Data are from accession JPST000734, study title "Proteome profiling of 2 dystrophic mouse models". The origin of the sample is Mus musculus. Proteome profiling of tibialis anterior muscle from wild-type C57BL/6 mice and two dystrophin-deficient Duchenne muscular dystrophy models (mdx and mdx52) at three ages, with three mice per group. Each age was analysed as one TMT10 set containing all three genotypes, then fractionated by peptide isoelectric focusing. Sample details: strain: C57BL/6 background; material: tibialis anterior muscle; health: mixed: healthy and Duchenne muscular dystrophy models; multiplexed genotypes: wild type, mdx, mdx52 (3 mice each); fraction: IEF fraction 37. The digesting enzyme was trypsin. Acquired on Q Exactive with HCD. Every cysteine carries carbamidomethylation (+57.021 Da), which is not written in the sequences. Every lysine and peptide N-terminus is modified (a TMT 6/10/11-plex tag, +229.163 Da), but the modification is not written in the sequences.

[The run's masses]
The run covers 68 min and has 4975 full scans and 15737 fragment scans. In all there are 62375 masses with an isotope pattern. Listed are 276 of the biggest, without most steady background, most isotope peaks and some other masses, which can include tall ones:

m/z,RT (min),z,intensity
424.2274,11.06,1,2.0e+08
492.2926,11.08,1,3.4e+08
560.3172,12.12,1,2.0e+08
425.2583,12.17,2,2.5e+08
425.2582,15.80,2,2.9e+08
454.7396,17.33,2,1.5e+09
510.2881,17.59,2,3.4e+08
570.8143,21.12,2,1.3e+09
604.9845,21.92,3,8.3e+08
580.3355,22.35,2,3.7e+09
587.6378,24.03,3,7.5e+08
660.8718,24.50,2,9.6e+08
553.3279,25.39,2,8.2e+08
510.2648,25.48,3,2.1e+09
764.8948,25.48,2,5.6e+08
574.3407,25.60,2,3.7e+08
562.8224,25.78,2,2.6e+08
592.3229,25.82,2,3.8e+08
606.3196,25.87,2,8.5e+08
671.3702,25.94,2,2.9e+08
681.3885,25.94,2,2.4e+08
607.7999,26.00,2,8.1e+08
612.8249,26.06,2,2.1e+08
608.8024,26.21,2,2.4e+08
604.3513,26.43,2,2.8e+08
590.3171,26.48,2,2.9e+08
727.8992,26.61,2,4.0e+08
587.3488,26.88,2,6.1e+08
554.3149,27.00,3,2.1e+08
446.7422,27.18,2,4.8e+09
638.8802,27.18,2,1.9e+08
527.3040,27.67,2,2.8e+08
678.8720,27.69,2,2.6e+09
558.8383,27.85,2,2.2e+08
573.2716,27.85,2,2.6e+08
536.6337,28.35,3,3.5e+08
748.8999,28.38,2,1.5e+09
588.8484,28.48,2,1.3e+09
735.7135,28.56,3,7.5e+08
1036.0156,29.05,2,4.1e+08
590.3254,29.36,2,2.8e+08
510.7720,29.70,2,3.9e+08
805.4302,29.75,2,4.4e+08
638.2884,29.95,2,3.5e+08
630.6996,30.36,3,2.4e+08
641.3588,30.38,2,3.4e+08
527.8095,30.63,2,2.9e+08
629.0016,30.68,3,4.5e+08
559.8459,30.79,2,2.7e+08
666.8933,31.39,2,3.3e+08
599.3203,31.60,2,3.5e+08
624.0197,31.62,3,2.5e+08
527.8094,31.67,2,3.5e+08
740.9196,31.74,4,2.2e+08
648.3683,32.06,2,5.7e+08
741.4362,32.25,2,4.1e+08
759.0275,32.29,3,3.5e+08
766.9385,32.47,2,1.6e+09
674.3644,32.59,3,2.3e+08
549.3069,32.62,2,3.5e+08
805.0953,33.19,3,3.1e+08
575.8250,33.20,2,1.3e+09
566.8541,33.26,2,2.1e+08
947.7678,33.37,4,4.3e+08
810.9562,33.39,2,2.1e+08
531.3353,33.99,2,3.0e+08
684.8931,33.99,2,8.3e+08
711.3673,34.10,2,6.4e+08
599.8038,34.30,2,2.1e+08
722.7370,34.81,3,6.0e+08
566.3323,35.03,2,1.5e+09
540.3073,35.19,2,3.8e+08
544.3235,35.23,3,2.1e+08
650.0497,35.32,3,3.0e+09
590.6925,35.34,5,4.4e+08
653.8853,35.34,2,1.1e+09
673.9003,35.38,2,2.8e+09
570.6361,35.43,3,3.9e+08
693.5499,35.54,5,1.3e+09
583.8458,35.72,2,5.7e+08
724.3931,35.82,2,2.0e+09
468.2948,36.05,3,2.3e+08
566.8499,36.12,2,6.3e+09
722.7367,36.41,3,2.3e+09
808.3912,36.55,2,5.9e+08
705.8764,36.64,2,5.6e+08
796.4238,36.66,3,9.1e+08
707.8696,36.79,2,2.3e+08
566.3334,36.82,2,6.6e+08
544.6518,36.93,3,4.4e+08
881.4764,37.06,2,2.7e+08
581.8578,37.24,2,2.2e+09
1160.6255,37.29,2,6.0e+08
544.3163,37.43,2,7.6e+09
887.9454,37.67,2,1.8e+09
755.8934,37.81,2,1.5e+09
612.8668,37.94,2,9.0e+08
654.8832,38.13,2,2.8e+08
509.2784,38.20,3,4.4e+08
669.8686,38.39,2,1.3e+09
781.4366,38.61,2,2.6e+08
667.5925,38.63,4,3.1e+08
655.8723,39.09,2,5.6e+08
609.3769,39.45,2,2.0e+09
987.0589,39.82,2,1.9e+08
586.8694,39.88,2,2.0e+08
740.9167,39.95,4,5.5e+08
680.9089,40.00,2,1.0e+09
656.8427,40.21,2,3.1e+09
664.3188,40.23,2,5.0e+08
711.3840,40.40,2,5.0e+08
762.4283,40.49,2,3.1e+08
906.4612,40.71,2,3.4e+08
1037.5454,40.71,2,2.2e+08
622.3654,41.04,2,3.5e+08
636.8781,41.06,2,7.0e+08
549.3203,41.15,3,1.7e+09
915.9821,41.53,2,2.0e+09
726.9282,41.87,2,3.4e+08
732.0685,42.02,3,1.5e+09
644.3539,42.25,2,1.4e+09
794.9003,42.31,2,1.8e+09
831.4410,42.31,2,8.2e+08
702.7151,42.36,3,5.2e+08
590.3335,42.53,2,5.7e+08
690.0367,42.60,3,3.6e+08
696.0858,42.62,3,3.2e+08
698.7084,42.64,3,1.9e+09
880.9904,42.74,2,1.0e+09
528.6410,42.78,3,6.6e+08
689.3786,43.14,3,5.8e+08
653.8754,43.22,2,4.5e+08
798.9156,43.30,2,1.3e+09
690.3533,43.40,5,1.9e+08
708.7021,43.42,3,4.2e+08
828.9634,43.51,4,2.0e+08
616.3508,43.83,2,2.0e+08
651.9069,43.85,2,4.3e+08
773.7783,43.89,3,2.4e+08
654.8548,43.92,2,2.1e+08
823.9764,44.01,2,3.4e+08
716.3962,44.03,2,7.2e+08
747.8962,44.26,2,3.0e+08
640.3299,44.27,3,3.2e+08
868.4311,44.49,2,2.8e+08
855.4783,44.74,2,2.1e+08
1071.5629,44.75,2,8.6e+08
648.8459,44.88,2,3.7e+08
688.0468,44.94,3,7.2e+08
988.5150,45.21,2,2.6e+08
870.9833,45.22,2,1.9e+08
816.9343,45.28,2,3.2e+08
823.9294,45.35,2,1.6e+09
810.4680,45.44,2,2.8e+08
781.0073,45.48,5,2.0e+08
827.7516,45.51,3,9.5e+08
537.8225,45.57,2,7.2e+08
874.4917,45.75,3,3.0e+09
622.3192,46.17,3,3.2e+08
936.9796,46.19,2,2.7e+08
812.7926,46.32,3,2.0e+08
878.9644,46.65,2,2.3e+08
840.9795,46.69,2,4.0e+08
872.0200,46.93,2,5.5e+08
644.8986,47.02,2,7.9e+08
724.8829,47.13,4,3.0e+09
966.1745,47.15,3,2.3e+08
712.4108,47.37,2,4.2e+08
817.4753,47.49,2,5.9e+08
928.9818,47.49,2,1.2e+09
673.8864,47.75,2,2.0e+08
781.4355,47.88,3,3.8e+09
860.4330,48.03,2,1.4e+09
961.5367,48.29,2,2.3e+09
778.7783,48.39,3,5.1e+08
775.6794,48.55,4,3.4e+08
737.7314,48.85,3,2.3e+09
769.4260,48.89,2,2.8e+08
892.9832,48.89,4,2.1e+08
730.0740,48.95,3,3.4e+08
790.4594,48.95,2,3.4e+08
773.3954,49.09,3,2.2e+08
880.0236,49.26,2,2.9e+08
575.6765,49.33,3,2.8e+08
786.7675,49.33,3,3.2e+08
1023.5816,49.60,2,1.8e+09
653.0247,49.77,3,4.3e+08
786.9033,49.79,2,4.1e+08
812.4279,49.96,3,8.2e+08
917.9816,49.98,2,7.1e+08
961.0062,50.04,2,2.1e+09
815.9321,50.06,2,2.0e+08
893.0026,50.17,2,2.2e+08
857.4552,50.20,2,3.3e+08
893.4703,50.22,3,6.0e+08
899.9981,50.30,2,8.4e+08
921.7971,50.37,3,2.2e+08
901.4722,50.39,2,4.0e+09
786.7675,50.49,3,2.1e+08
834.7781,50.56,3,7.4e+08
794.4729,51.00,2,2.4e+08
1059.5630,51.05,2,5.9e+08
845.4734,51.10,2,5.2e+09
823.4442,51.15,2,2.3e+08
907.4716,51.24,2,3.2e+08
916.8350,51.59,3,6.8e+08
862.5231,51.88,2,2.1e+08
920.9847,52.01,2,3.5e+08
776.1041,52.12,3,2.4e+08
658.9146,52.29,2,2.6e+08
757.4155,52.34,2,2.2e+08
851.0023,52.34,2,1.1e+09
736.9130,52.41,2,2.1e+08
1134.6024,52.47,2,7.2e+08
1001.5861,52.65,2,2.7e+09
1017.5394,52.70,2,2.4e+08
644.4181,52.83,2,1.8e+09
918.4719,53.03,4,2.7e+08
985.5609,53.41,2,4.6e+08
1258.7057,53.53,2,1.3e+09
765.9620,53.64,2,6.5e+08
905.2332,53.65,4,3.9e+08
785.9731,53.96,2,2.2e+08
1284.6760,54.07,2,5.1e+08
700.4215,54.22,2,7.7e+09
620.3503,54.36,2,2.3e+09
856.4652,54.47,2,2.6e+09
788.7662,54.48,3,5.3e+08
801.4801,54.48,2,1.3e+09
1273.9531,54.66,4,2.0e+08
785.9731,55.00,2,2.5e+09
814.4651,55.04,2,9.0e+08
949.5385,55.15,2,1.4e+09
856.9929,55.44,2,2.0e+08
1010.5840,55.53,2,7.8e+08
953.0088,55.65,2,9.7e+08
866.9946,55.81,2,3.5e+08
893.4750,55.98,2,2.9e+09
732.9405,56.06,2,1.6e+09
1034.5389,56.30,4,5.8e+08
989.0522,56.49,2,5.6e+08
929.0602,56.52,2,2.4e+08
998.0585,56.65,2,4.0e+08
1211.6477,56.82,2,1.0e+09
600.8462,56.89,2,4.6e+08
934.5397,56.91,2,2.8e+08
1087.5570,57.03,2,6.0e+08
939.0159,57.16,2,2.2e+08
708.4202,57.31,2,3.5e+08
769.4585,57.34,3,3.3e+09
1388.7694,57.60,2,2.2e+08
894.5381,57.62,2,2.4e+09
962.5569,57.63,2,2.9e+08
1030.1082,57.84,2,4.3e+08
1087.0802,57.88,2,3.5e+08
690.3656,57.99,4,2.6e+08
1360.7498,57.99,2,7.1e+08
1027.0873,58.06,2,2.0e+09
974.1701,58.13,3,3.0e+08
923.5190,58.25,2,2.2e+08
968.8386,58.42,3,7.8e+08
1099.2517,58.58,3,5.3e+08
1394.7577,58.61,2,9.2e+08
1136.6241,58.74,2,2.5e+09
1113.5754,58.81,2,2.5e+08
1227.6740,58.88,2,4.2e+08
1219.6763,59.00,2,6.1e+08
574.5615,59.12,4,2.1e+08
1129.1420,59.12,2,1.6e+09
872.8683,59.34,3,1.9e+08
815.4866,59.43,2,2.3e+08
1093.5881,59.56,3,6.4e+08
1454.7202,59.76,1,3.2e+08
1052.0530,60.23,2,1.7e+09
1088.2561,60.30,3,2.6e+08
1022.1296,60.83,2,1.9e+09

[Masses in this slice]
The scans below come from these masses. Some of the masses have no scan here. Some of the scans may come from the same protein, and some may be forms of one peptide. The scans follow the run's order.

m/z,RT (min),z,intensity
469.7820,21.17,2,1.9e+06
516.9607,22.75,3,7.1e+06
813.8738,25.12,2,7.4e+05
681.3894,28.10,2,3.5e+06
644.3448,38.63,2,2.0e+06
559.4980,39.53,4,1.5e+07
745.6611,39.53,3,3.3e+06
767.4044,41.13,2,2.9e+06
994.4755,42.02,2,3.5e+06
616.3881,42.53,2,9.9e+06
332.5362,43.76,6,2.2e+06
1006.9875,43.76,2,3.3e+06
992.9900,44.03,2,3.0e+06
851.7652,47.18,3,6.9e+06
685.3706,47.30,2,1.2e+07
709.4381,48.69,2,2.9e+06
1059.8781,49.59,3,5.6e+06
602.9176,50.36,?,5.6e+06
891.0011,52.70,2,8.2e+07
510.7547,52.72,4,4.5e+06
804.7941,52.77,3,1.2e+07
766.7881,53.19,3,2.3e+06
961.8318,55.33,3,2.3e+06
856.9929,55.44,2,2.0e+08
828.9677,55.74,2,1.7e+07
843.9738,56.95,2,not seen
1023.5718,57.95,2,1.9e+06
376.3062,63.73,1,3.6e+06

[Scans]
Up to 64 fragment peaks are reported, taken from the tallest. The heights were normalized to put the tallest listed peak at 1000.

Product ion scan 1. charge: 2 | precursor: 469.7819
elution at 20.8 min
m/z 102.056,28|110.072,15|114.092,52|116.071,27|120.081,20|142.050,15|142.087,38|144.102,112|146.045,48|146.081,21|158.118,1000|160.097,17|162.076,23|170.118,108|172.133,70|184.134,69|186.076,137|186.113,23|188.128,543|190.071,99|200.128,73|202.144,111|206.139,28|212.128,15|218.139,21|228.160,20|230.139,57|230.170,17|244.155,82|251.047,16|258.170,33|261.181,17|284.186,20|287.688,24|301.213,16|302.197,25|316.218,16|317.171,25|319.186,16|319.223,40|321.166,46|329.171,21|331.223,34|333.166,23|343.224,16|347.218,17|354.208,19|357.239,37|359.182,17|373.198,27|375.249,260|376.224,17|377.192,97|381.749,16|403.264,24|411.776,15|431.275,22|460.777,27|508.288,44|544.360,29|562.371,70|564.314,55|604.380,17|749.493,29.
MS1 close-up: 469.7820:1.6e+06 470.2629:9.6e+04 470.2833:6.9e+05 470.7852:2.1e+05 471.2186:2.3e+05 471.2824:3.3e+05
Fragment matches: none
Hits: not identified

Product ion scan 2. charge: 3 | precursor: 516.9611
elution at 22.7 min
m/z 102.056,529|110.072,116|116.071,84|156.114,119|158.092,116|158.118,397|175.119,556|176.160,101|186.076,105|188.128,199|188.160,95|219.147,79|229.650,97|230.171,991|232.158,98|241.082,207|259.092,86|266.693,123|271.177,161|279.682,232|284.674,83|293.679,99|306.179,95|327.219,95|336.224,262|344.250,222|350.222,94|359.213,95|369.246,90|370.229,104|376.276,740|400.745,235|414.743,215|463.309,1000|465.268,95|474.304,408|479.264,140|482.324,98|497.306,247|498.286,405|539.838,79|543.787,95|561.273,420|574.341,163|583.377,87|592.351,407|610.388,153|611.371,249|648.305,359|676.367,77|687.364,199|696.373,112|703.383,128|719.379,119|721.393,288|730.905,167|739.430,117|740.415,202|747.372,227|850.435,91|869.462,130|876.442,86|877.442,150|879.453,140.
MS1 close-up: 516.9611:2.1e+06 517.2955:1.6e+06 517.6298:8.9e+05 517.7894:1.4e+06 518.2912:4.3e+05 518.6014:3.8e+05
Fragment matches:
ion	m/z
y1	376.276
y2	463.309
y2^2	232.158
b1	359.213
immonium E	102.056
cleaved tag	230.171
Hits:
#1 ENILE(-18.01)EFSK (confidence 35%)
#2 ENILE(-18.01)FESK (confidence 25%)
#3 ENILEE(-18.01)FSK (confidence 15%)
#4 EARHSFDTK (confidence 10%)
From: Heterogeneous nuclear ribonucleoprotein Q (Hnrnpr, Q8VHM5), if the peptide is right

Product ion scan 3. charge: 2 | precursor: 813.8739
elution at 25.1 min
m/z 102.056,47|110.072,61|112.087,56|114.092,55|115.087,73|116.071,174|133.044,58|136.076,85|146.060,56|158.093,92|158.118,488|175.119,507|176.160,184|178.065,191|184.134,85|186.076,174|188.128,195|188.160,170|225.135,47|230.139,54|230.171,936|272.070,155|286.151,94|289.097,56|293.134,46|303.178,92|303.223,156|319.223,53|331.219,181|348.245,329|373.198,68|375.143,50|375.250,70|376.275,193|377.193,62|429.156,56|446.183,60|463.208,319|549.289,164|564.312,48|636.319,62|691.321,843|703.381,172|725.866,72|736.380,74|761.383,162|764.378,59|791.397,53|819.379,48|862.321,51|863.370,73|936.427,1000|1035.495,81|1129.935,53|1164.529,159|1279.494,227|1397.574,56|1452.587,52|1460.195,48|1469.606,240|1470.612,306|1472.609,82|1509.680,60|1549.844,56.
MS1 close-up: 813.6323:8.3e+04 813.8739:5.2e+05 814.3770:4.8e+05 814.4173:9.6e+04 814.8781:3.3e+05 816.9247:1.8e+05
Fragment matches:
ion	m/z
y1	175.119
y2	303.178
y3	463.208
y5	691.321
y7	863.370
b1	331.219
b2	549.289
b3	636.319
b4	764.378
b6	936.427
b7	1035.495
b8	1164.529
y1-NH3	158.093
y2-NH3	286.151
y3-NH3	446.183
y10-NH3	1279.494
a1	303.223
a4	736.380
internal CQ	289.097
immonium E	102.056
immonium R-NH3	112.087
immonium C(cam)	133.044
cleaved tag	230.171
Hits:
#1 TW(+31.99)SQGDVECQR (confidence 90%)
From: Complement component C6 (C6, E9Q6D8)

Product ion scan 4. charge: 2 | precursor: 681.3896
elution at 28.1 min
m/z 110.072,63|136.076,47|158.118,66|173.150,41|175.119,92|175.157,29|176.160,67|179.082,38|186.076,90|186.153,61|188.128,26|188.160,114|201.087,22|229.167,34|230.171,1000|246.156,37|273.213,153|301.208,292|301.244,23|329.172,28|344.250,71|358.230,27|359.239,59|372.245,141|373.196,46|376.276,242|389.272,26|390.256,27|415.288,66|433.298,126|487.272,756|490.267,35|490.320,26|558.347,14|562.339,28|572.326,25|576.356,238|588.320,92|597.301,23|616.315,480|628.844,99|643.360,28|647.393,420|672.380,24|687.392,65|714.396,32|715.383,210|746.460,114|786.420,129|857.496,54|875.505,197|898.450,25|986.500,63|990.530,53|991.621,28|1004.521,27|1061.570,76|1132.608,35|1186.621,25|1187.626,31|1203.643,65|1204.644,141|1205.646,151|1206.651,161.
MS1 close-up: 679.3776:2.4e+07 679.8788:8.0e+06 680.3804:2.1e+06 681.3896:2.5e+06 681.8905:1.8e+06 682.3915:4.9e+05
Fragment matches:
ion	m/z
y1	376.276
y2	433.298
y3	576.356
y4	647.393
y5	746.460
y6	875.505
y7	990.530
y8	1061.570
b1	301.208
b2	372.245
b3	487.272
b4	616.315
b5	715.383
b6	786.420
b8	986.500
y2-H2O	415.288
y3-H2O	558.347
y6-H2O	857.496
a1	273.213
a2	344.250
a4	588.320
a5	687.392
prec-H2O^2	672.380
internal E(+14.02)G	201.087
cleaved tag	230.171
Hits:
#1 AADEVAE(+14.02)GK (confidence 90%)
From: Fumarate hydratase, mitochondrial (Fh, P97807)

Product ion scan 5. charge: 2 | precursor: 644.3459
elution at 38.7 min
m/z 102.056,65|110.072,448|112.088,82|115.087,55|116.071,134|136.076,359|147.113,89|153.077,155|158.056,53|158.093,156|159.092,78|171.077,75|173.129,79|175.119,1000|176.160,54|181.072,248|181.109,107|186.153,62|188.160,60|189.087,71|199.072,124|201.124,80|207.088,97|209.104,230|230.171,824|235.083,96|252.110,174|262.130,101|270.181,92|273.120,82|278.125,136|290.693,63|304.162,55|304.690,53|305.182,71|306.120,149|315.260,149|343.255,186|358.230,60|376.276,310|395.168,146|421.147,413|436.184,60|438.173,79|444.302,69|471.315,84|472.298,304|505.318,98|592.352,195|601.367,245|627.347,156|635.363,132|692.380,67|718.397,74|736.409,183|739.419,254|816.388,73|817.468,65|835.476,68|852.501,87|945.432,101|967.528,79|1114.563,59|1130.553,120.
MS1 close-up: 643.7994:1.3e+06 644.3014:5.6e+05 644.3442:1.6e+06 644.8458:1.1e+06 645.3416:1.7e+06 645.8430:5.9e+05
Fragment matches:
ion	m/z
y1	175.119
y6	816.388
y7	945.432
b1	343.255
b2	472.298
b3	635.363
b4	736.409
b5	835.476
y1-NH3	158.093
y2-NH3	273.120
y3-NH3	436.184
b4-H2O	718.397
b5-H2O	817.468
a1	315.260
a2	444.302
immonium E	102.056
immonium R-NH3	112.088
immonium Y	136.076
cleaved tag	230.171
Hits:
#1 IEYTVYDR (confidence 99%)
From: Sushi-repeat-containing protein SRPX (Srpx, Q9R0M3)

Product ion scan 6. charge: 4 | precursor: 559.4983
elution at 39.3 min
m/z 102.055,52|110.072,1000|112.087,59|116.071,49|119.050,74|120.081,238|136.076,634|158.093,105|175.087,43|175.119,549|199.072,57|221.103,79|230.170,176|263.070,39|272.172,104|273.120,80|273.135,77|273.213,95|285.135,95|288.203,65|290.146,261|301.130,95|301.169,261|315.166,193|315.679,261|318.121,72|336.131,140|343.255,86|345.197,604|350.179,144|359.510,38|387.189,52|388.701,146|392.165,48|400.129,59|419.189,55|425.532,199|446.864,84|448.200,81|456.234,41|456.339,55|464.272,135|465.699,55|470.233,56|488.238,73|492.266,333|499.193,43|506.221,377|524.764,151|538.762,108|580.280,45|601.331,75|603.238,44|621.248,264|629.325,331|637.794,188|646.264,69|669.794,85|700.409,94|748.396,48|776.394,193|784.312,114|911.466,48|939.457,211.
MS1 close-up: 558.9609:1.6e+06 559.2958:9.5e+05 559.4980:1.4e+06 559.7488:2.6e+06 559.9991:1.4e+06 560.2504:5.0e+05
Fragment matches:
ion	m/z
y1	175.119
y2	290.146
y3	419.189
y4	506.221
y5	621.248
y6	784.312
b1	345.197
b2	492.266
b3	629.325
b3^2	315.166
b4	776.394
b4^2	388.701
b5	939.457
b5^2	470.233
b6^2	538.762
b6^3	359.510
b8^2	669.794
b8^3	446.864
y1-NH3	158.093
y2-NH3	273.120
y5-H2O	603.238
a2	464.272
a3	601.331
a4	748.396
a5	911.466
internal M(+15.99)D	263.070
internal YH-CO	273.135
internal FH	285.135
internal YH	301.130
internal HM(+15.99)D	400.129
internal HFY	448.200
immonium E	102.055
immonium H	110.072
immonium R-NH3	112.087
immonium F	120.081
immonium Y	136.076
cleaved tag	230.170
Hits:
#1 DFHFYHM(+15.99)DLYDSEDR (confidence 99%)
From: Fibronectin type III and SPRY domain-containing protein 2 (Fsd2, Q8BZ52)

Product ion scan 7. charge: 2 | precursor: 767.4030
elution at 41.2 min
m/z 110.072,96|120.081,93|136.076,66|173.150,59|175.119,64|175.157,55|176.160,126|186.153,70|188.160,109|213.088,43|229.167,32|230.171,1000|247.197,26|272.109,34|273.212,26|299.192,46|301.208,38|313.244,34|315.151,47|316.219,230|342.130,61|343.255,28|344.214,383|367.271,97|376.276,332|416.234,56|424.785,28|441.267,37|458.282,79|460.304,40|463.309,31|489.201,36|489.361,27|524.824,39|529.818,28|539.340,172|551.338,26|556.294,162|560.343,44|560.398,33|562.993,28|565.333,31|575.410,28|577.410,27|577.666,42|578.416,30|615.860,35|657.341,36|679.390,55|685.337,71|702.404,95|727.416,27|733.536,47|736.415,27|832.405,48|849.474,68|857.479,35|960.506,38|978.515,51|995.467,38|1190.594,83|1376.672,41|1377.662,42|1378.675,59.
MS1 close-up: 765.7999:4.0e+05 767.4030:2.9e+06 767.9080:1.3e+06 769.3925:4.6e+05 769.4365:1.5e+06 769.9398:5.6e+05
Fragment matches:
ion	m/z
y1	376.276
y2	539.340
y3	702.404
y4	849.474
y5	978.515
y7	1190.594
b1	344.214
b2	441.267
b3	556.294
b4	685.337
b5	832.405
b6	995.467
y5-H2O	960.506
a1	316.219
a4	657.341
internal PDE	342.130
internal PDEF	489.201
immonium F	120.081
immonium Y	136.076
cleaved tag	230.171
Hits:
#1 NPDEFYYK (confidence 99%)
From: Probable U3 small nucleolar RNA-associated protein 11 (Utp11, Q9CZJ1)

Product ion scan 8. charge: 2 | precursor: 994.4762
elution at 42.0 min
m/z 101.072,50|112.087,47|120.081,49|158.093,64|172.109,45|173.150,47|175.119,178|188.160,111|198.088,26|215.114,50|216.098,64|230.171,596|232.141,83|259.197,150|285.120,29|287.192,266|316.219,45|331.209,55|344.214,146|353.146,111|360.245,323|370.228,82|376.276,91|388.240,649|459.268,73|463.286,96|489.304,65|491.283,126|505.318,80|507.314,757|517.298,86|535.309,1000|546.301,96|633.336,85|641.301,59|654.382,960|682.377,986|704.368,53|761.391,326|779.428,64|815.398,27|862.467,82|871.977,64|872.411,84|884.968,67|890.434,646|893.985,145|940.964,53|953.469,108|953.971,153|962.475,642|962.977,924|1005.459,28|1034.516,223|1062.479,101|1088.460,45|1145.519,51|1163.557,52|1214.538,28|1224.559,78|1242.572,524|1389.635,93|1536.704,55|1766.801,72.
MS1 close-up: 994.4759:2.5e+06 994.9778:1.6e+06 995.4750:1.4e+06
Fragment matches:
ion	m/z
y1	175.119
y2	232.141
y3	331.209
y4	459.268
y5	546.301
y6	633.336
y7	704.368
y8	761.391
y9	890.434
y10	1005.459
y11	1062.479
b1	287.192
b2	388.240
b3	535.309
b4	682.377
b5	779.428
y1-NH3	158.093
y2-NH3	215.114
y12-CH4SO	1145.519
y13-CH4SO	1242.572
y14-CH4SO	1389.635
y15-CH4SO	1536.704
b2-H2O	370.228
b3-H2O	517.298
b6-CH4SO	862.467
b8-CH4SO	1034.516
b9-CH4SO	1163.557
a1	259.197
a2	360.245
a3	507.314
a4	654.382
prec-CH4SO^2	962.475
internal SQ-H2O	198.088
internal SQ	216.098
immonium Q	101.072
immonium R-NH3	112.087
immonium F	120.081
cleaved tag	230.171
prec-CH4SO^2 13C	962.977
Hits:
#1 GTFFPM(+15.99)GDEGASSQVGR (confidence 99%)
From: Protein deacetylase HDAC6 (Hdac6, Q9Z2V5)

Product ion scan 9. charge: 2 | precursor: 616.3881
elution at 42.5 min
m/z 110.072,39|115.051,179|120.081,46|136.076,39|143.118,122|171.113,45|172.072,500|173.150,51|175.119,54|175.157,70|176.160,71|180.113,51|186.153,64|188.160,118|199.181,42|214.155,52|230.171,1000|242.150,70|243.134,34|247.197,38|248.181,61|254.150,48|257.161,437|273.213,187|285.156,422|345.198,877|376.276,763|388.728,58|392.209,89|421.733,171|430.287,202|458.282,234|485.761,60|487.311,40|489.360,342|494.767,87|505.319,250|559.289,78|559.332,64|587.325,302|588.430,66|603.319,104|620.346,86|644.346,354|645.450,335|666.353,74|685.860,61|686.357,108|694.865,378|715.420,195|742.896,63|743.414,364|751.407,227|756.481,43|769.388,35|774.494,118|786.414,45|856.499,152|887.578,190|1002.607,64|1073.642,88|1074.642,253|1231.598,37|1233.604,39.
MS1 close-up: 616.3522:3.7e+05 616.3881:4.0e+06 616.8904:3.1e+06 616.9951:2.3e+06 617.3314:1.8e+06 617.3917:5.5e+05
Fragment matches:
ion	m/z
y1	376.276
y2	489.360
y3	588.430
y4	645.450
y5	774.494
y6	887.578
b1	345.198
b2	458.282
b3	587.325
b4	644.346
b5	743.414
b6	856.499
y5-H2O	756.481
a2	430.287
a3	559.332
a5	715.420
internal IE	243.134
cleaved tag	230.171
Hits:
#1 DIEGVIK (confidence 99%)
From: Uridine-cytidine kinase-like 1 (Uckl1, Q91YL3)

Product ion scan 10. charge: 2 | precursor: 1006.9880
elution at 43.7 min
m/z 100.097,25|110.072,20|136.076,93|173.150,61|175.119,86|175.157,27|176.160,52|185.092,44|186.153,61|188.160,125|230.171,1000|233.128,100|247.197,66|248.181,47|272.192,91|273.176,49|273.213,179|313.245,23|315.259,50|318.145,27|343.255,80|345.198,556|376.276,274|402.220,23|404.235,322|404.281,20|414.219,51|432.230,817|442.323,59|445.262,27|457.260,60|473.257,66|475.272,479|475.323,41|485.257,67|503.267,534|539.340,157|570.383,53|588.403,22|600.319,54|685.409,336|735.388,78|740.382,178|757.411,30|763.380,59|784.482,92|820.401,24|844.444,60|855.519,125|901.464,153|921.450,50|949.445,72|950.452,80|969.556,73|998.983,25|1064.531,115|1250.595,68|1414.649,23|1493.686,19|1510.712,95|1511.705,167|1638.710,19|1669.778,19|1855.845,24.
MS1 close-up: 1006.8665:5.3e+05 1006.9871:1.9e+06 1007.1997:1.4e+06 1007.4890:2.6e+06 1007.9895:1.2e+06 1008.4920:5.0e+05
Fragment matches:
ion	m/z
y1	376.276
y2	539.340
y3	757.411
y4	844.444
y5	901.464
y6	1064.531
y8	1250.595
y10	1510.712
b1	345.198
b2	432.230
b3	503.267
b4	600.319
b5	763.380
b6	820.401
b7	949.445
y3-NH3	740.382
y10-NH3	1493.686
b2-H2O	414.219
b3-H2O	485.257
a2	404.235
a3	475.272
a5	735.388
a7	921.450
internal PYG	318.145
immonium Y	136.076
cleaved tag	230.171
b7 13C	950.452
y10 13C	1511.705
Hits:
#1 DSAPYGEYGSW(+31.99)YK (confidence 90%)
From: Kinesin light chain (Klc2, Q91YS4)

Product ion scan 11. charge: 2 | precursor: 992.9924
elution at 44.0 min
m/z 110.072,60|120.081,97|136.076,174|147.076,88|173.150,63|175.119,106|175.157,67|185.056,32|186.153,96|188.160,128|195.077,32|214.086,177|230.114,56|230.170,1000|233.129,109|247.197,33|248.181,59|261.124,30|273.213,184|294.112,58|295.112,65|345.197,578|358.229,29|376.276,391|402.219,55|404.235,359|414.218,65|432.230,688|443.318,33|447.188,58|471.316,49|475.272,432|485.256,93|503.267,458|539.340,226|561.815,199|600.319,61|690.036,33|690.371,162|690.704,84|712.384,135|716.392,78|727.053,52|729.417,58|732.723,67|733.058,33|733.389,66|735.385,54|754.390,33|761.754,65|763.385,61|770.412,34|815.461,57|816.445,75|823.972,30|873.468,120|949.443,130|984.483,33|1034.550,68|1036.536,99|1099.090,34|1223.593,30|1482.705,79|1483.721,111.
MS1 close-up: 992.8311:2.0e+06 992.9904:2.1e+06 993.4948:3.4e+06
Compared with scan 10, this peptide measures about 27.99 Da lighter. Shared peaks include scan 10's b1, b2, b3, b4, b5, b7, y1 and y2. Shifted by that mass: scan 10's y3 to 729.417, y4 to 816.445, y5 to 873.468, y6 to 1036.536, y10 to 1482.705.
Fragment matches:
ion	m/z
y1	376.276
y2	539.340
y3	729.417
y4	816.445
y5	873.468
y6	1036.536
y10	1482.705
b1	345.197
b2	432.230
b3	503.267
b4	600.319
b5	763.385
b7	949.443
y3-NH3	712.384
b2-H2O	414.218
b3-H2O	485.256
a2	404.235
a3	475.272
a5	735.385
prec-NH3^2	984.483
internal PY-CO	233.129
internal PY	261.124
internal PYGE	447.188
immonium Y	136.076
cleaved tag	230.170
y10 13C	1483.721
Hits:
#1 DSAPYGEYGSW(+3.99)YK (confidence 90%)
From: Kinesin light chain (Klc2, Q91YS4)

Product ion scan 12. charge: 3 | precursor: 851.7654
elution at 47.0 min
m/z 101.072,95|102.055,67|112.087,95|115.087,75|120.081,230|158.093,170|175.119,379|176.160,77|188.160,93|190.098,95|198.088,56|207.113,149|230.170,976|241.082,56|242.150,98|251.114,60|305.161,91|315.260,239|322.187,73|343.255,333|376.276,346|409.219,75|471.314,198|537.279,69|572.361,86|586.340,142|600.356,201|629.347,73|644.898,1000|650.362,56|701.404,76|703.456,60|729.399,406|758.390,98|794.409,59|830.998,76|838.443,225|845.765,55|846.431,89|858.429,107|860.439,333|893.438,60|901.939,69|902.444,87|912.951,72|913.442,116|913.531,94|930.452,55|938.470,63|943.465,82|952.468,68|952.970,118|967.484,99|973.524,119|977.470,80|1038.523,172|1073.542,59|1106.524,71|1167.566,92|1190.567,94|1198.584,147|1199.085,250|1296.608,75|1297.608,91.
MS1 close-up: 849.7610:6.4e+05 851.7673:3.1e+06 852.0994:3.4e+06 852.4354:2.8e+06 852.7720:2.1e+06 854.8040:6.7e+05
Fragment matches:
ion	m/z
y1	175.119
y2	322.187
y3	409.219
y4	537.279
y5	650.362
y7	838.443
y8	967.484
y9	1038.523
y10	1167.566
y11	1296.608
y15^2	912.951
y16^2	977.470
b1	343.255
b2	471.314
b3	600.356
b4	729.399
b5	860.439
b6	973.524
b8^2	629.347
b10^2	758.390
b12^2	858.429
b13^2	901.939
b14^2	952.468
y1-NH3	158.093
y2-NH3	305.161
b13-NH3^2	893.438
b14-H2O^2	943.465
a1	315.260
a3	572.361
a4	701.404
prec-H2O^3	845.765
internal LQ	242.150
immonium Q	101.072
immonium E	102.055
immonium R-NH3	112.087
immonium F	120.081
cleaved tag	230.170
b13^2 13C	902.444
b14^2 13C	952.970
y11 13C	1297.608
Hits:
#1 LQEEMLQREEAESTLQSFR (confidence 99%)
From: Vimentin (Vim, P20152)

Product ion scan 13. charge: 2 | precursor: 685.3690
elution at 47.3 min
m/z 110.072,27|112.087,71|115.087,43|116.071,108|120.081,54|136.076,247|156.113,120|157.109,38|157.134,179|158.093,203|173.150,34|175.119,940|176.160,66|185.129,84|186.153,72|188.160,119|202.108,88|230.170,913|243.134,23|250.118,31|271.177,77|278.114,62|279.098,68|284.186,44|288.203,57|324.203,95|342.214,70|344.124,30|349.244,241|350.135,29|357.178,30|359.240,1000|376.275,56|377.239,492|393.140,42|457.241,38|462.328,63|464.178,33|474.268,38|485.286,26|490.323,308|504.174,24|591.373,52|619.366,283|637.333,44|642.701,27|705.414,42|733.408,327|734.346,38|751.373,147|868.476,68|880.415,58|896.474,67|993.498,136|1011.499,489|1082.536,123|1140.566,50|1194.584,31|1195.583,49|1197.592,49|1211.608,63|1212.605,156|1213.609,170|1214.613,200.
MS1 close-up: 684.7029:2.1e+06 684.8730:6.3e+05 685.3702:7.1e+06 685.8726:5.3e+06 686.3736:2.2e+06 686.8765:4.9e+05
Fragment matches:
ion	m/z
y1	175.119
y2	288.203
y3	359.240
y4	474.268
y5	637.333
y6	751.373
y7	880.415
y8	993.498
b1	377.239
b2	490.323
b3	619.366
b4	733.408
b5	896.474
b6	1011.499
b7	1082.536
y1-H2O	157.109
y1-NH3	158.093
y2-NH3	271.177
y3-NH3	342.214
y4-NH3	457.241
y6-NH3	734.346
a1	349.244
a2	462.328
a3	591.373
a4	705.414
a5	868.476
internal AI-CO	157.134
internal AI	185.129
internal LE	243.134
internal NY-CO	250.118
internal NY	278.114
internal YD	279.098
internal YDA	350.135
internal LEN	357.178
internal NYD	393.140
internal NYDA	464.178
immonium R-NH3	112.087
immonium F	120.081
immonium Y	136.076
cleaved tag	230.170
Hits:
#1 FLENYDAIR (confidence 99%)
From: Ubiquitin carboxyl-terminal hydrolase isozyme L3 (Uchl3, Q9JKB1)

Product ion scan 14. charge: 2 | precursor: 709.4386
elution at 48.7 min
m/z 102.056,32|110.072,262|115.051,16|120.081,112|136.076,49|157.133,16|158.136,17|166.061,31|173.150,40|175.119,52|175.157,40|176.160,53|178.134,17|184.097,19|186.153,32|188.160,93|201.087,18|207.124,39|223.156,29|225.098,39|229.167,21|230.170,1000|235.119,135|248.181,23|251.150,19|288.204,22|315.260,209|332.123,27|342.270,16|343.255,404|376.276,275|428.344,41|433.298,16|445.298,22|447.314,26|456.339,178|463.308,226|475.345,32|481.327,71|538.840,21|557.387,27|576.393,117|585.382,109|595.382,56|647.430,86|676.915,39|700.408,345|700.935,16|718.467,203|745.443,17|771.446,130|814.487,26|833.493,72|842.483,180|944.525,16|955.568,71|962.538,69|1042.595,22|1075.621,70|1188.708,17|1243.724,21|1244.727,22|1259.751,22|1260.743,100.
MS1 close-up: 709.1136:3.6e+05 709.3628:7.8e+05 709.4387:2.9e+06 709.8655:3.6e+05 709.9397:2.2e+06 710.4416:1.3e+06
Fragment matches:
ion	m/z
y1	376.276
y2	463.308
y3	576.393
y4	647.430
y5	718.467
y6	833.493
y7	962.538
y8	1075.621
b1	343.255
b2	456.339
b3	585.382
b4	700.408
b5	771.446
b6	842.483
b7	955.568
b8	1042.595
y2-H2O	445.298
y7-H2O	944.525
a1	315.260
a2	428.344
a3	557.387
a6	814.487
immonium E	102.056
cleaved tag	230.170
Hits:
#1 LLEDAALSK (confidence 99%)
From: SWI/SNF-related matrix-associated actin-dependent regulator of chromatin subfamily D member 1 (Smarcd1, Q61466)

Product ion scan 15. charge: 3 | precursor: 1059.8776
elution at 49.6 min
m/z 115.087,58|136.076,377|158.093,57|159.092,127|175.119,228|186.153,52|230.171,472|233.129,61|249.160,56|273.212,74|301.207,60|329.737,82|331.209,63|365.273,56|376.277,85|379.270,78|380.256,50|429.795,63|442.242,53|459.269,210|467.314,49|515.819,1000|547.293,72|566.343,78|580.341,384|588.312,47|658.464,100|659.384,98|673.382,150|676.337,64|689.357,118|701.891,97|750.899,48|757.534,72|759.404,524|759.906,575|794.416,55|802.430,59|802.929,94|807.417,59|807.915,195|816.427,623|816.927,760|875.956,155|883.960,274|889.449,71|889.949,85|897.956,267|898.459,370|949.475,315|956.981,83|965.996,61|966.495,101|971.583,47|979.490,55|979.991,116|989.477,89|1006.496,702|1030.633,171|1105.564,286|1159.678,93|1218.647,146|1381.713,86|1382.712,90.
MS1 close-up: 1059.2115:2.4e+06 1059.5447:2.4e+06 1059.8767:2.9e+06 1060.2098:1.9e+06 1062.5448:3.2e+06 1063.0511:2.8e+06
Fragment matches:
ion	m/z
y1	175.119
y3	331.209
y4	459.269
y5	588.312
y6	689.357
y8	949.475
y9	1006.496
y10	1105.564
y11	1218.647
y12	1381.713
b1	301.207
b2	658.464
b2^2	329.737
b3	757.534
b3^2	379.270
b4^2	429.795
b6	1030.633
b6^2	515.819
b7	1159.678
b7^2	580.341
b8^2	673.382
b9^2	701.891
b10^2	759.404
b11^2	816.427
b12^2	897.956
b13^2	979.490
y1-NH3	158.093
y4-NH3	442.242
y9-NH3	989.477
b11-H2O^2	807.417
b11-NH3^2	807.915
b12-NH3^2	889.449
a1	273.212
immonium Y	136.076
immonium W	159.092
cleaved tag	230.171
b10^2 13C	759.906
b11^2 13C	816.927
b12-NH3^2 13C	889.949
b12^2 13C	898.459
b13^2 13C	979.991
y12 13C	1382.712
Hits:
#1 AKVTGDEWGDNYYLVGPYTEQGVR with an M+2 precursor (confidence 99%)
From: Glycogen [starch] synthase, muscle (Gys1, Q9Z1E4)

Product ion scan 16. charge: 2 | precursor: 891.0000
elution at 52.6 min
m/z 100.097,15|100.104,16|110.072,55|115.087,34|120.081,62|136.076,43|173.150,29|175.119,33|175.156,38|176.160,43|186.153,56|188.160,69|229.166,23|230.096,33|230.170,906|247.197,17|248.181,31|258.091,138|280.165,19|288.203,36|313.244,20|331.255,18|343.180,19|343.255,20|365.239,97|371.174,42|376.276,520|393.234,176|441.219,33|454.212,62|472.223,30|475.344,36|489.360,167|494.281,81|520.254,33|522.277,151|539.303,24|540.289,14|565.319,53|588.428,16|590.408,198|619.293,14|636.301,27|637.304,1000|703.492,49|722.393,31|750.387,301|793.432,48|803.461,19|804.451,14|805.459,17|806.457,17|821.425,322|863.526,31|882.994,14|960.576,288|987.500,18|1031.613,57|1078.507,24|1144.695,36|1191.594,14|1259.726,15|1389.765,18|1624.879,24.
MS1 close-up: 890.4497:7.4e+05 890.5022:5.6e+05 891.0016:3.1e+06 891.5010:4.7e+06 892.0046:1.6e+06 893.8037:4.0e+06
Fragment matches:
ion	m/z
y1	376.276
y2	489.360
y3	590.408
y4	703.492
y5	863.526
y6	960.576
y7	1031.613
y8	1144.695
y9	1259.726
b1	393.234
b2	522.277
b3	637.304
b4	750.387
b5	821.425
b7	1078.507
b8	1191.594
b3-H2O	619.293
a1	365.239
a2	494.281
a4	722.393
a5	793.432
internal PC-CO	230.096
internal PC	258.091
internal PCI	371.174
internal PCIT	472.223
immonium Y	136.076
cleaved tag	230.170
Hits:
#1 YEDLAPCITLK (confidence 99%)
From: Tripeptidyl-peptidase 2 (Tpp2, Q64514)

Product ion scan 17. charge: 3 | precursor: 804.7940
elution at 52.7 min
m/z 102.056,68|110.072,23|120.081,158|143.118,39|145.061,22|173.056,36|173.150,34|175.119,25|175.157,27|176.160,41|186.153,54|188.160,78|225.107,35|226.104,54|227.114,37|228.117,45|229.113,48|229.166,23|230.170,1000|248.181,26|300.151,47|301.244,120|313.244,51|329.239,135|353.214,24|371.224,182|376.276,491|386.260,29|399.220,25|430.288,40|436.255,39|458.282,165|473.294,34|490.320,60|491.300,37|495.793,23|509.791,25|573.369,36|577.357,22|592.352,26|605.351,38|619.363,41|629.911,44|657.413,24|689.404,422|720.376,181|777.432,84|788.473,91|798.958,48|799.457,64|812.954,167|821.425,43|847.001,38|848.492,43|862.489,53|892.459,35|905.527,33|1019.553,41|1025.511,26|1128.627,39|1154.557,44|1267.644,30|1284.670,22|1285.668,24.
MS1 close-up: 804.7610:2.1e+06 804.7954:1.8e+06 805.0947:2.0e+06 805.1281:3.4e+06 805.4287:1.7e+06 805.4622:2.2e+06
Fragment matches:
ion	m/z
y1	376.276
y2	491.300
y3	592.352
y4	689.404
y5	788.473
y6^2	573.369
y7^2	629.911
y11^2	847.001
b1	329.239
b2	458.282
b3	605.351
b4	720.376
b5	821.425
b7	1025.511
b8	1154.557
b9	1267.644
b10^2	812.954
b11^2	862.489
y2-H2O	473.294
a1	301.244
a2	430.288
a3	577.357
internal GELK	657.413
immonium E	102.056
immonium F	120.081
cleaved tag	230.170
Hits:
#1 VEFDTFGELKVPTDK (confidence 99%)
From: Fumarate hydratase, mitochondrial (Fh, P97807)

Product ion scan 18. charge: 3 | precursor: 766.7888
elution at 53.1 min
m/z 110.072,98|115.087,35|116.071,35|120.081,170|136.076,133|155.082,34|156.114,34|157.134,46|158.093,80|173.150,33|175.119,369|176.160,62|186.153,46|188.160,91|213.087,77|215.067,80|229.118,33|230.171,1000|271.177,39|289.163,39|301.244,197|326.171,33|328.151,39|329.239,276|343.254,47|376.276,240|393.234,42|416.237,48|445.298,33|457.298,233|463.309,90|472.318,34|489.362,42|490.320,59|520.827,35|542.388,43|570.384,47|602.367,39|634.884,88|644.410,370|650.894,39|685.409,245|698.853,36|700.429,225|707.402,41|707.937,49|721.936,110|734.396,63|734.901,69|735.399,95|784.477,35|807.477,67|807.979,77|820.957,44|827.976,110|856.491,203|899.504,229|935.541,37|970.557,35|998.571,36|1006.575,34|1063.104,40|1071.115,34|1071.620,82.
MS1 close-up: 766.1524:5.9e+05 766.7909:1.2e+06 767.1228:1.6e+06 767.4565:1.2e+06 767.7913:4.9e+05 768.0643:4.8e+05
Fragment matches:
ion	m/z
y1	175.119
y6	644.410
y8	856.491
y10^2	650.894
y11^2	700.429
y13^2	807.477
b1	329.239
b2	457.298
b3	570.384
b4	685.409
b5	784.477
b6	899.504
b7	998.571
b9^2	721.936
b11^2	827.976
b14^2	970.557
y1-NH3	158.093
y2-NH3	271.177
a1	301.244
a3	542.388
internal PD	213.087
internal ID	229.118
internal PDL	326.171
internal SK	445.298
cleaved tag	230.171
y13^2 13C	807.979
Hits:
#1 VQIDVDVSKPDLTAALR (confidence 99%)
From: Vimentin (Vim, P20152)

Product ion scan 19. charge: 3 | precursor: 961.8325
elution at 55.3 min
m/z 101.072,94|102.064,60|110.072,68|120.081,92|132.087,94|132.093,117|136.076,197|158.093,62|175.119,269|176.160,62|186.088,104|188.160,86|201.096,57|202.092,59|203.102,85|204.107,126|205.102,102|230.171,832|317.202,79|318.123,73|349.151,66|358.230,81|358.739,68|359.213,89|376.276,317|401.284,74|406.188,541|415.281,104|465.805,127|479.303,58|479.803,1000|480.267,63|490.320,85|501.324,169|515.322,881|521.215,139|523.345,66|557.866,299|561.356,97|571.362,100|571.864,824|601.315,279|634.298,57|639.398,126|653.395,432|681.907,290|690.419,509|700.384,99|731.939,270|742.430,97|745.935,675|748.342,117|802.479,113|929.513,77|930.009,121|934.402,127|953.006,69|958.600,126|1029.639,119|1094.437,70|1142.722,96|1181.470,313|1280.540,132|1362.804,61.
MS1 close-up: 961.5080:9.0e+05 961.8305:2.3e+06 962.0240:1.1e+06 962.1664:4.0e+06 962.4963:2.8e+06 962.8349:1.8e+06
Fragment matches:
ion	m/z
y1	175.119
y3	406.188
y4	521.215
y5	634.298
y6	748.342
y8	934.402
y9	1094.437
y10	1181.470
y11	1280.540
b1	359.213
b2^2	358.739
b3^2	415.281
b4	958.600
b4^2	479.803
b5	1029.639
b5^2	515.322
b6	1142.722
b6^2	571.864
b7^2	653.395
b8	1362.804
b8^2	681.907
b9^2	745.935
b10^2	802.479
y1-NH3	158.093
y2-NH3	318.123
internal GQ	186.088
internal YGQ	349.151
immonium Q	101.072
immonium Y	136.076
cleaved tag	230.171
Hits:
#1 EKLEALYGQLVSCGENLDACR (confidence 99%)
From: Fibronectin type III and SPRY domain-containing protein 2 (Fsd2, Q8BZ52)

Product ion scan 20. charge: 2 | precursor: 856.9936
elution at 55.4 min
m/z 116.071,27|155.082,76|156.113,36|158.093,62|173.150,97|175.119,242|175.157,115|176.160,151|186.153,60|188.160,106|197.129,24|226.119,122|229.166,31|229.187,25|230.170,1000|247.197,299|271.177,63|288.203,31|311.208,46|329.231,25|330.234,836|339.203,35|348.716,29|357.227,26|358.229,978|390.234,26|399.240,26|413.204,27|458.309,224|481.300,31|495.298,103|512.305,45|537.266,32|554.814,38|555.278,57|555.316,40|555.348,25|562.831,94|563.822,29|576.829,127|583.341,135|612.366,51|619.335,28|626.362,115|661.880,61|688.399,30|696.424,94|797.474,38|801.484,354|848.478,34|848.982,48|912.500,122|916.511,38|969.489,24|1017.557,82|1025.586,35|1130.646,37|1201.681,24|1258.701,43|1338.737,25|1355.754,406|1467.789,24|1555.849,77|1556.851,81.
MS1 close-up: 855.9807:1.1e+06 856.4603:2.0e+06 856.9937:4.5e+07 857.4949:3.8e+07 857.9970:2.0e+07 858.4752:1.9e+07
Fragment matches:
ion	m/z
y1	175.119
y2	288.203
y4	458.309
y6	688.399
y7	801.484
y8	916.511
y9	1017.557
y10	1130.646
y11	1201.681
y12	1258.701
y13	1355.754
b1	358.229
b3	512.305
b4	583.341
b5	696.424
b6	797.474
b7	912.500
b8	1025.586
y1-NH3	158.093
y2-NH3	271.177
y13-NH3	1338.737
a1	330.234
a4	555.348
prec-NH3^2	848.478
internal PG	155.082
internal PGA	226.119
internal PGAI	339.203
internal PGAITD	555.278
cleaved tag	230.170
prec-NH3^2 13C	848.982
Hits:
#1 QPGAITDLTEAVLR (confidence 99%)
From: Microtubule-associated protein (Map4, A0A0G2JFH2)

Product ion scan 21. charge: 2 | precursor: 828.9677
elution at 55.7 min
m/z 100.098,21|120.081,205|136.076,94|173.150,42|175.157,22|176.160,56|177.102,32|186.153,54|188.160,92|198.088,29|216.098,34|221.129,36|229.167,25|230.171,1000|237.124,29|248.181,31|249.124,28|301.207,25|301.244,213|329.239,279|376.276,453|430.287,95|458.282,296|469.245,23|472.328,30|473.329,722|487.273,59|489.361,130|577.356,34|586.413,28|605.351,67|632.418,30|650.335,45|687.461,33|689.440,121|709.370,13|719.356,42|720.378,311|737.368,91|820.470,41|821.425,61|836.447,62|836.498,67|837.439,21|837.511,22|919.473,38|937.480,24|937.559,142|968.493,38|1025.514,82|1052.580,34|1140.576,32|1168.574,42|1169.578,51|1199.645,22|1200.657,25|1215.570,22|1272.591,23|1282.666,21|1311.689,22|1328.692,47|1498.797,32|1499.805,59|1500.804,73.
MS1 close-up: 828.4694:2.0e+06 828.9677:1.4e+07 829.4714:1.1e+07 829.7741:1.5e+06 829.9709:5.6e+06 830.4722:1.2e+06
Against scan 17, this peptide measures about 755.44 Da lighter. Recurring here: scan 17's b1, b2, b3, b4, b5, b7 and y1.
Fragment matches:
ion	m/z
y1	376.276
y2	489.361
y3	632.418
y4	689.440
y6	937.559
y7	1052.580
y8	1199.645
y9	1328.692
b1	329.239
b2	458.282
b3	605.351
b4	720.378
b5	821.425
b6	968.493
b7	1025.514
b8	1168.574
a1	301.244
a2	430.287
a3	577.356
a8	1140.576
internal TF-CO	221.129
internal TF	249.124
immonium F	120.081
cleaved tag	230.171
b8 13C	1169.578
y8 13C	1200.657
Hits:
#1 VEFDTFGE(+14.02)LK (confidence 90%)
From: Fumarate hydratase, mitochondrial (Fh, P97807)

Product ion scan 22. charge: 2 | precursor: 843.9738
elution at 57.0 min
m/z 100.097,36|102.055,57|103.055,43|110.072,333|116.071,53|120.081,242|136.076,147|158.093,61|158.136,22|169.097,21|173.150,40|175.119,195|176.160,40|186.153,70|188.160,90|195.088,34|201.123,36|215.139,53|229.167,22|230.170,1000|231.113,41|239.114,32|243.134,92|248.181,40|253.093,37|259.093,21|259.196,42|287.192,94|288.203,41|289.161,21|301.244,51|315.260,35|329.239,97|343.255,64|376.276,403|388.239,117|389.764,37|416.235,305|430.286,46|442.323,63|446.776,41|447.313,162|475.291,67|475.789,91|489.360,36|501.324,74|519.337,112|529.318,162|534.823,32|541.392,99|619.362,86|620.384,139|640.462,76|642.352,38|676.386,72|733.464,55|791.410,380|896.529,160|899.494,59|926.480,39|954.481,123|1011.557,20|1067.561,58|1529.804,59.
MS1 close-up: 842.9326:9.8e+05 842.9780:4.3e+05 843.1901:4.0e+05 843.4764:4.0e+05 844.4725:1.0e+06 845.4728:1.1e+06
Fragment matches:
ion	m/z
y1	376.276
y2	519.337
y3	620.384
y4	733.464
y5	896.529
y6	1011.557
b1	287.192
b2	416.235
b3	529.318
b4	676.386
b5	791.410
b6	954.481
b7	1067.561
a1	259.196
a2	388.239
a3	501.324
a6	926.480
internal LT	215.139
internal EL	243.134
immonium E	102.055
immonium F	120.081
immonium Y	136.076
cleaved tag	230.170
Hits:
#1 GELFDYLTE(+14.02)K (confidence 90%)
From: Phosphorylase b kinase gamma catalytic chain, skeletal muscle/heart isoform (Phkg1, P07934) (or a close relative)

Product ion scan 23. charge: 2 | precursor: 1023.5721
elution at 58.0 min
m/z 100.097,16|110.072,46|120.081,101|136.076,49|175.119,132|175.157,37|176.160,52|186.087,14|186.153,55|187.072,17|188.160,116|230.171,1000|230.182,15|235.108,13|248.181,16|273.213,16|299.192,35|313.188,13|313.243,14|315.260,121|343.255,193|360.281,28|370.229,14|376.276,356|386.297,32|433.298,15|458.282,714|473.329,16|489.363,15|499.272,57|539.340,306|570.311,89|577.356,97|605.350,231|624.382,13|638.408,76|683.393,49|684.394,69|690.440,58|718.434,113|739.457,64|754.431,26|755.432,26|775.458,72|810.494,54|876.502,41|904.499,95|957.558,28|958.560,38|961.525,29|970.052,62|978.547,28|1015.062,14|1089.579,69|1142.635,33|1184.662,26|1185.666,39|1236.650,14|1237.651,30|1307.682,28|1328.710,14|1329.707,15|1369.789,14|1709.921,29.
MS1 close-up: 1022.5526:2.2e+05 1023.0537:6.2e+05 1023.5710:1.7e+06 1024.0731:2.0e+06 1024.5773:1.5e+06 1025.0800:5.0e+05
Fragment matches:
ion	m/z
y1	376.276
y2	539.340
y3	638.408
y4	739.457
y5	810.494
y6	957.558
y8	1142.635
y10	1328.710
b1	343.255
b2	458.282
b3	605.350
b4	718.434
b5	775.458
b6	904.499
b7	961.525
b8	1089.579
b9	1236.650
b10	1307.682
a1	315.260
a3	577.356
a4	690.440
a6	876.502
prec-NH3^2	1015.062
internal GQ	186.087
internal GE	187.072
immonium F	120.081
immonium Y	136.076
cleaved tag	230.171
y10 13C	1329.707
Hits:
#1 LDFLGEGQFATVYK (confidence 99%)
From: Cyclin-dependent kinase 7 (Cdk7, Q03147)

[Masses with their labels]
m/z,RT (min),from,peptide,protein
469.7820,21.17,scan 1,unlabelled,-
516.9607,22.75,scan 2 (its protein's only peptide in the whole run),ENILE(-18.01)EFSK (only a guess),"Hnrnpr, if the peptide is right (rests on one peptide)"
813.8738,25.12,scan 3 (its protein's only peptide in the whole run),TW(+31.99)SQGDVECQR,C6 (rests on one peptide)
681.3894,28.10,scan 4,AADEVAE(+14.02)GK,Fh
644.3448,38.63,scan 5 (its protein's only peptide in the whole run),IEYTVYDR,Srpx (rests on one peptide)
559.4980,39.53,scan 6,DFHFYHM(+15.99)DLYDSEDR,Fsd2
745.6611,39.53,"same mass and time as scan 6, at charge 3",DFHFYHM(+15.99)DLYDSEDR,Fsd2
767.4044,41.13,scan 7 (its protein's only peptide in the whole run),NPDEFYYK,Utp11 (rests on one peptide)
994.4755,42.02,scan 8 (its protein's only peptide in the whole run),GTFFPM(+15.99)GDEGASSQVGR,Hdac6 (rests on one peptide)
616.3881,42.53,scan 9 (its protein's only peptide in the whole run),DIEGVIK,Uckl1 (rests on one peptide)
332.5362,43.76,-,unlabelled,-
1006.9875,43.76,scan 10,DSAPYGEYGSW(+31.99)YK,Klc2
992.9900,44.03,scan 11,DSAPYGEYGSW(+3.99)YK,Klc2
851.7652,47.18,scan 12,LQEEMLQREEAESTLQSFR,Vim
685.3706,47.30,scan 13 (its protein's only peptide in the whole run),FLENYDAIR,Uchl3 (rests on one peptide)
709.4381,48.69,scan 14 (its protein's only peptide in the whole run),LLEDAALSK,Smarcd1 (rests on one peptide)
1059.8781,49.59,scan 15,AKVTGDEWGDNYYLVGPYTEQGVR with an M+2 precursor,Gys1
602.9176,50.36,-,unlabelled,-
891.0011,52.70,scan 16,YEDLAPCITLK,Tpp2
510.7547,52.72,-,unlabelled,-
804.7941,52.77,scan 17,VEFDTFGELKVPTDK,Fh
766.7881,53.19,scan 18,VQIDVDVSKPDLTAALR,Vim
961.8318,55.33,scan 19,EKLEALYGQLVSCGENLDACR,Fsd2
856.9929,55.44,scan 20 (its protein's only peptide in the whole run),QPGAITDLTEAVLR,Map4 (rests on one peptide)
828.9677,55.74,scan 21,VEFDTFGE(+14.02)LK,Fh
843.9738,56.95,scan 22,GELFDYLTE(+14.02)K,Phkg1 (or a close relative)
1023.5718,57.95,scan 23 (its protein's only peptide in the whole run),LDFLGEGQFATVYK,Cdk7 (rests on one peptide)
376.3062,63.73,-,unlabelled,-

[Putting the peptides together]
- Scans 4, 17 and 21: 3 peptides of Fumarate hydratase, mitochondrial (Fh, P97807). These scans cover residues 49-63 and 120-128 of its 507 residues.
- Scans 6 and 19: 2 peptides of Fibronectin type III and SPRY domain-containing protein 2 (Fsd2, Q8BZ52). These scans cover residues 19-33 and 250-270 of its 716 residues.
- Scans 12 and 18: 2 peptides of Vimentin (Vim, P20152). These scans cover residues 189-207 and 254-270 of its 466 residues.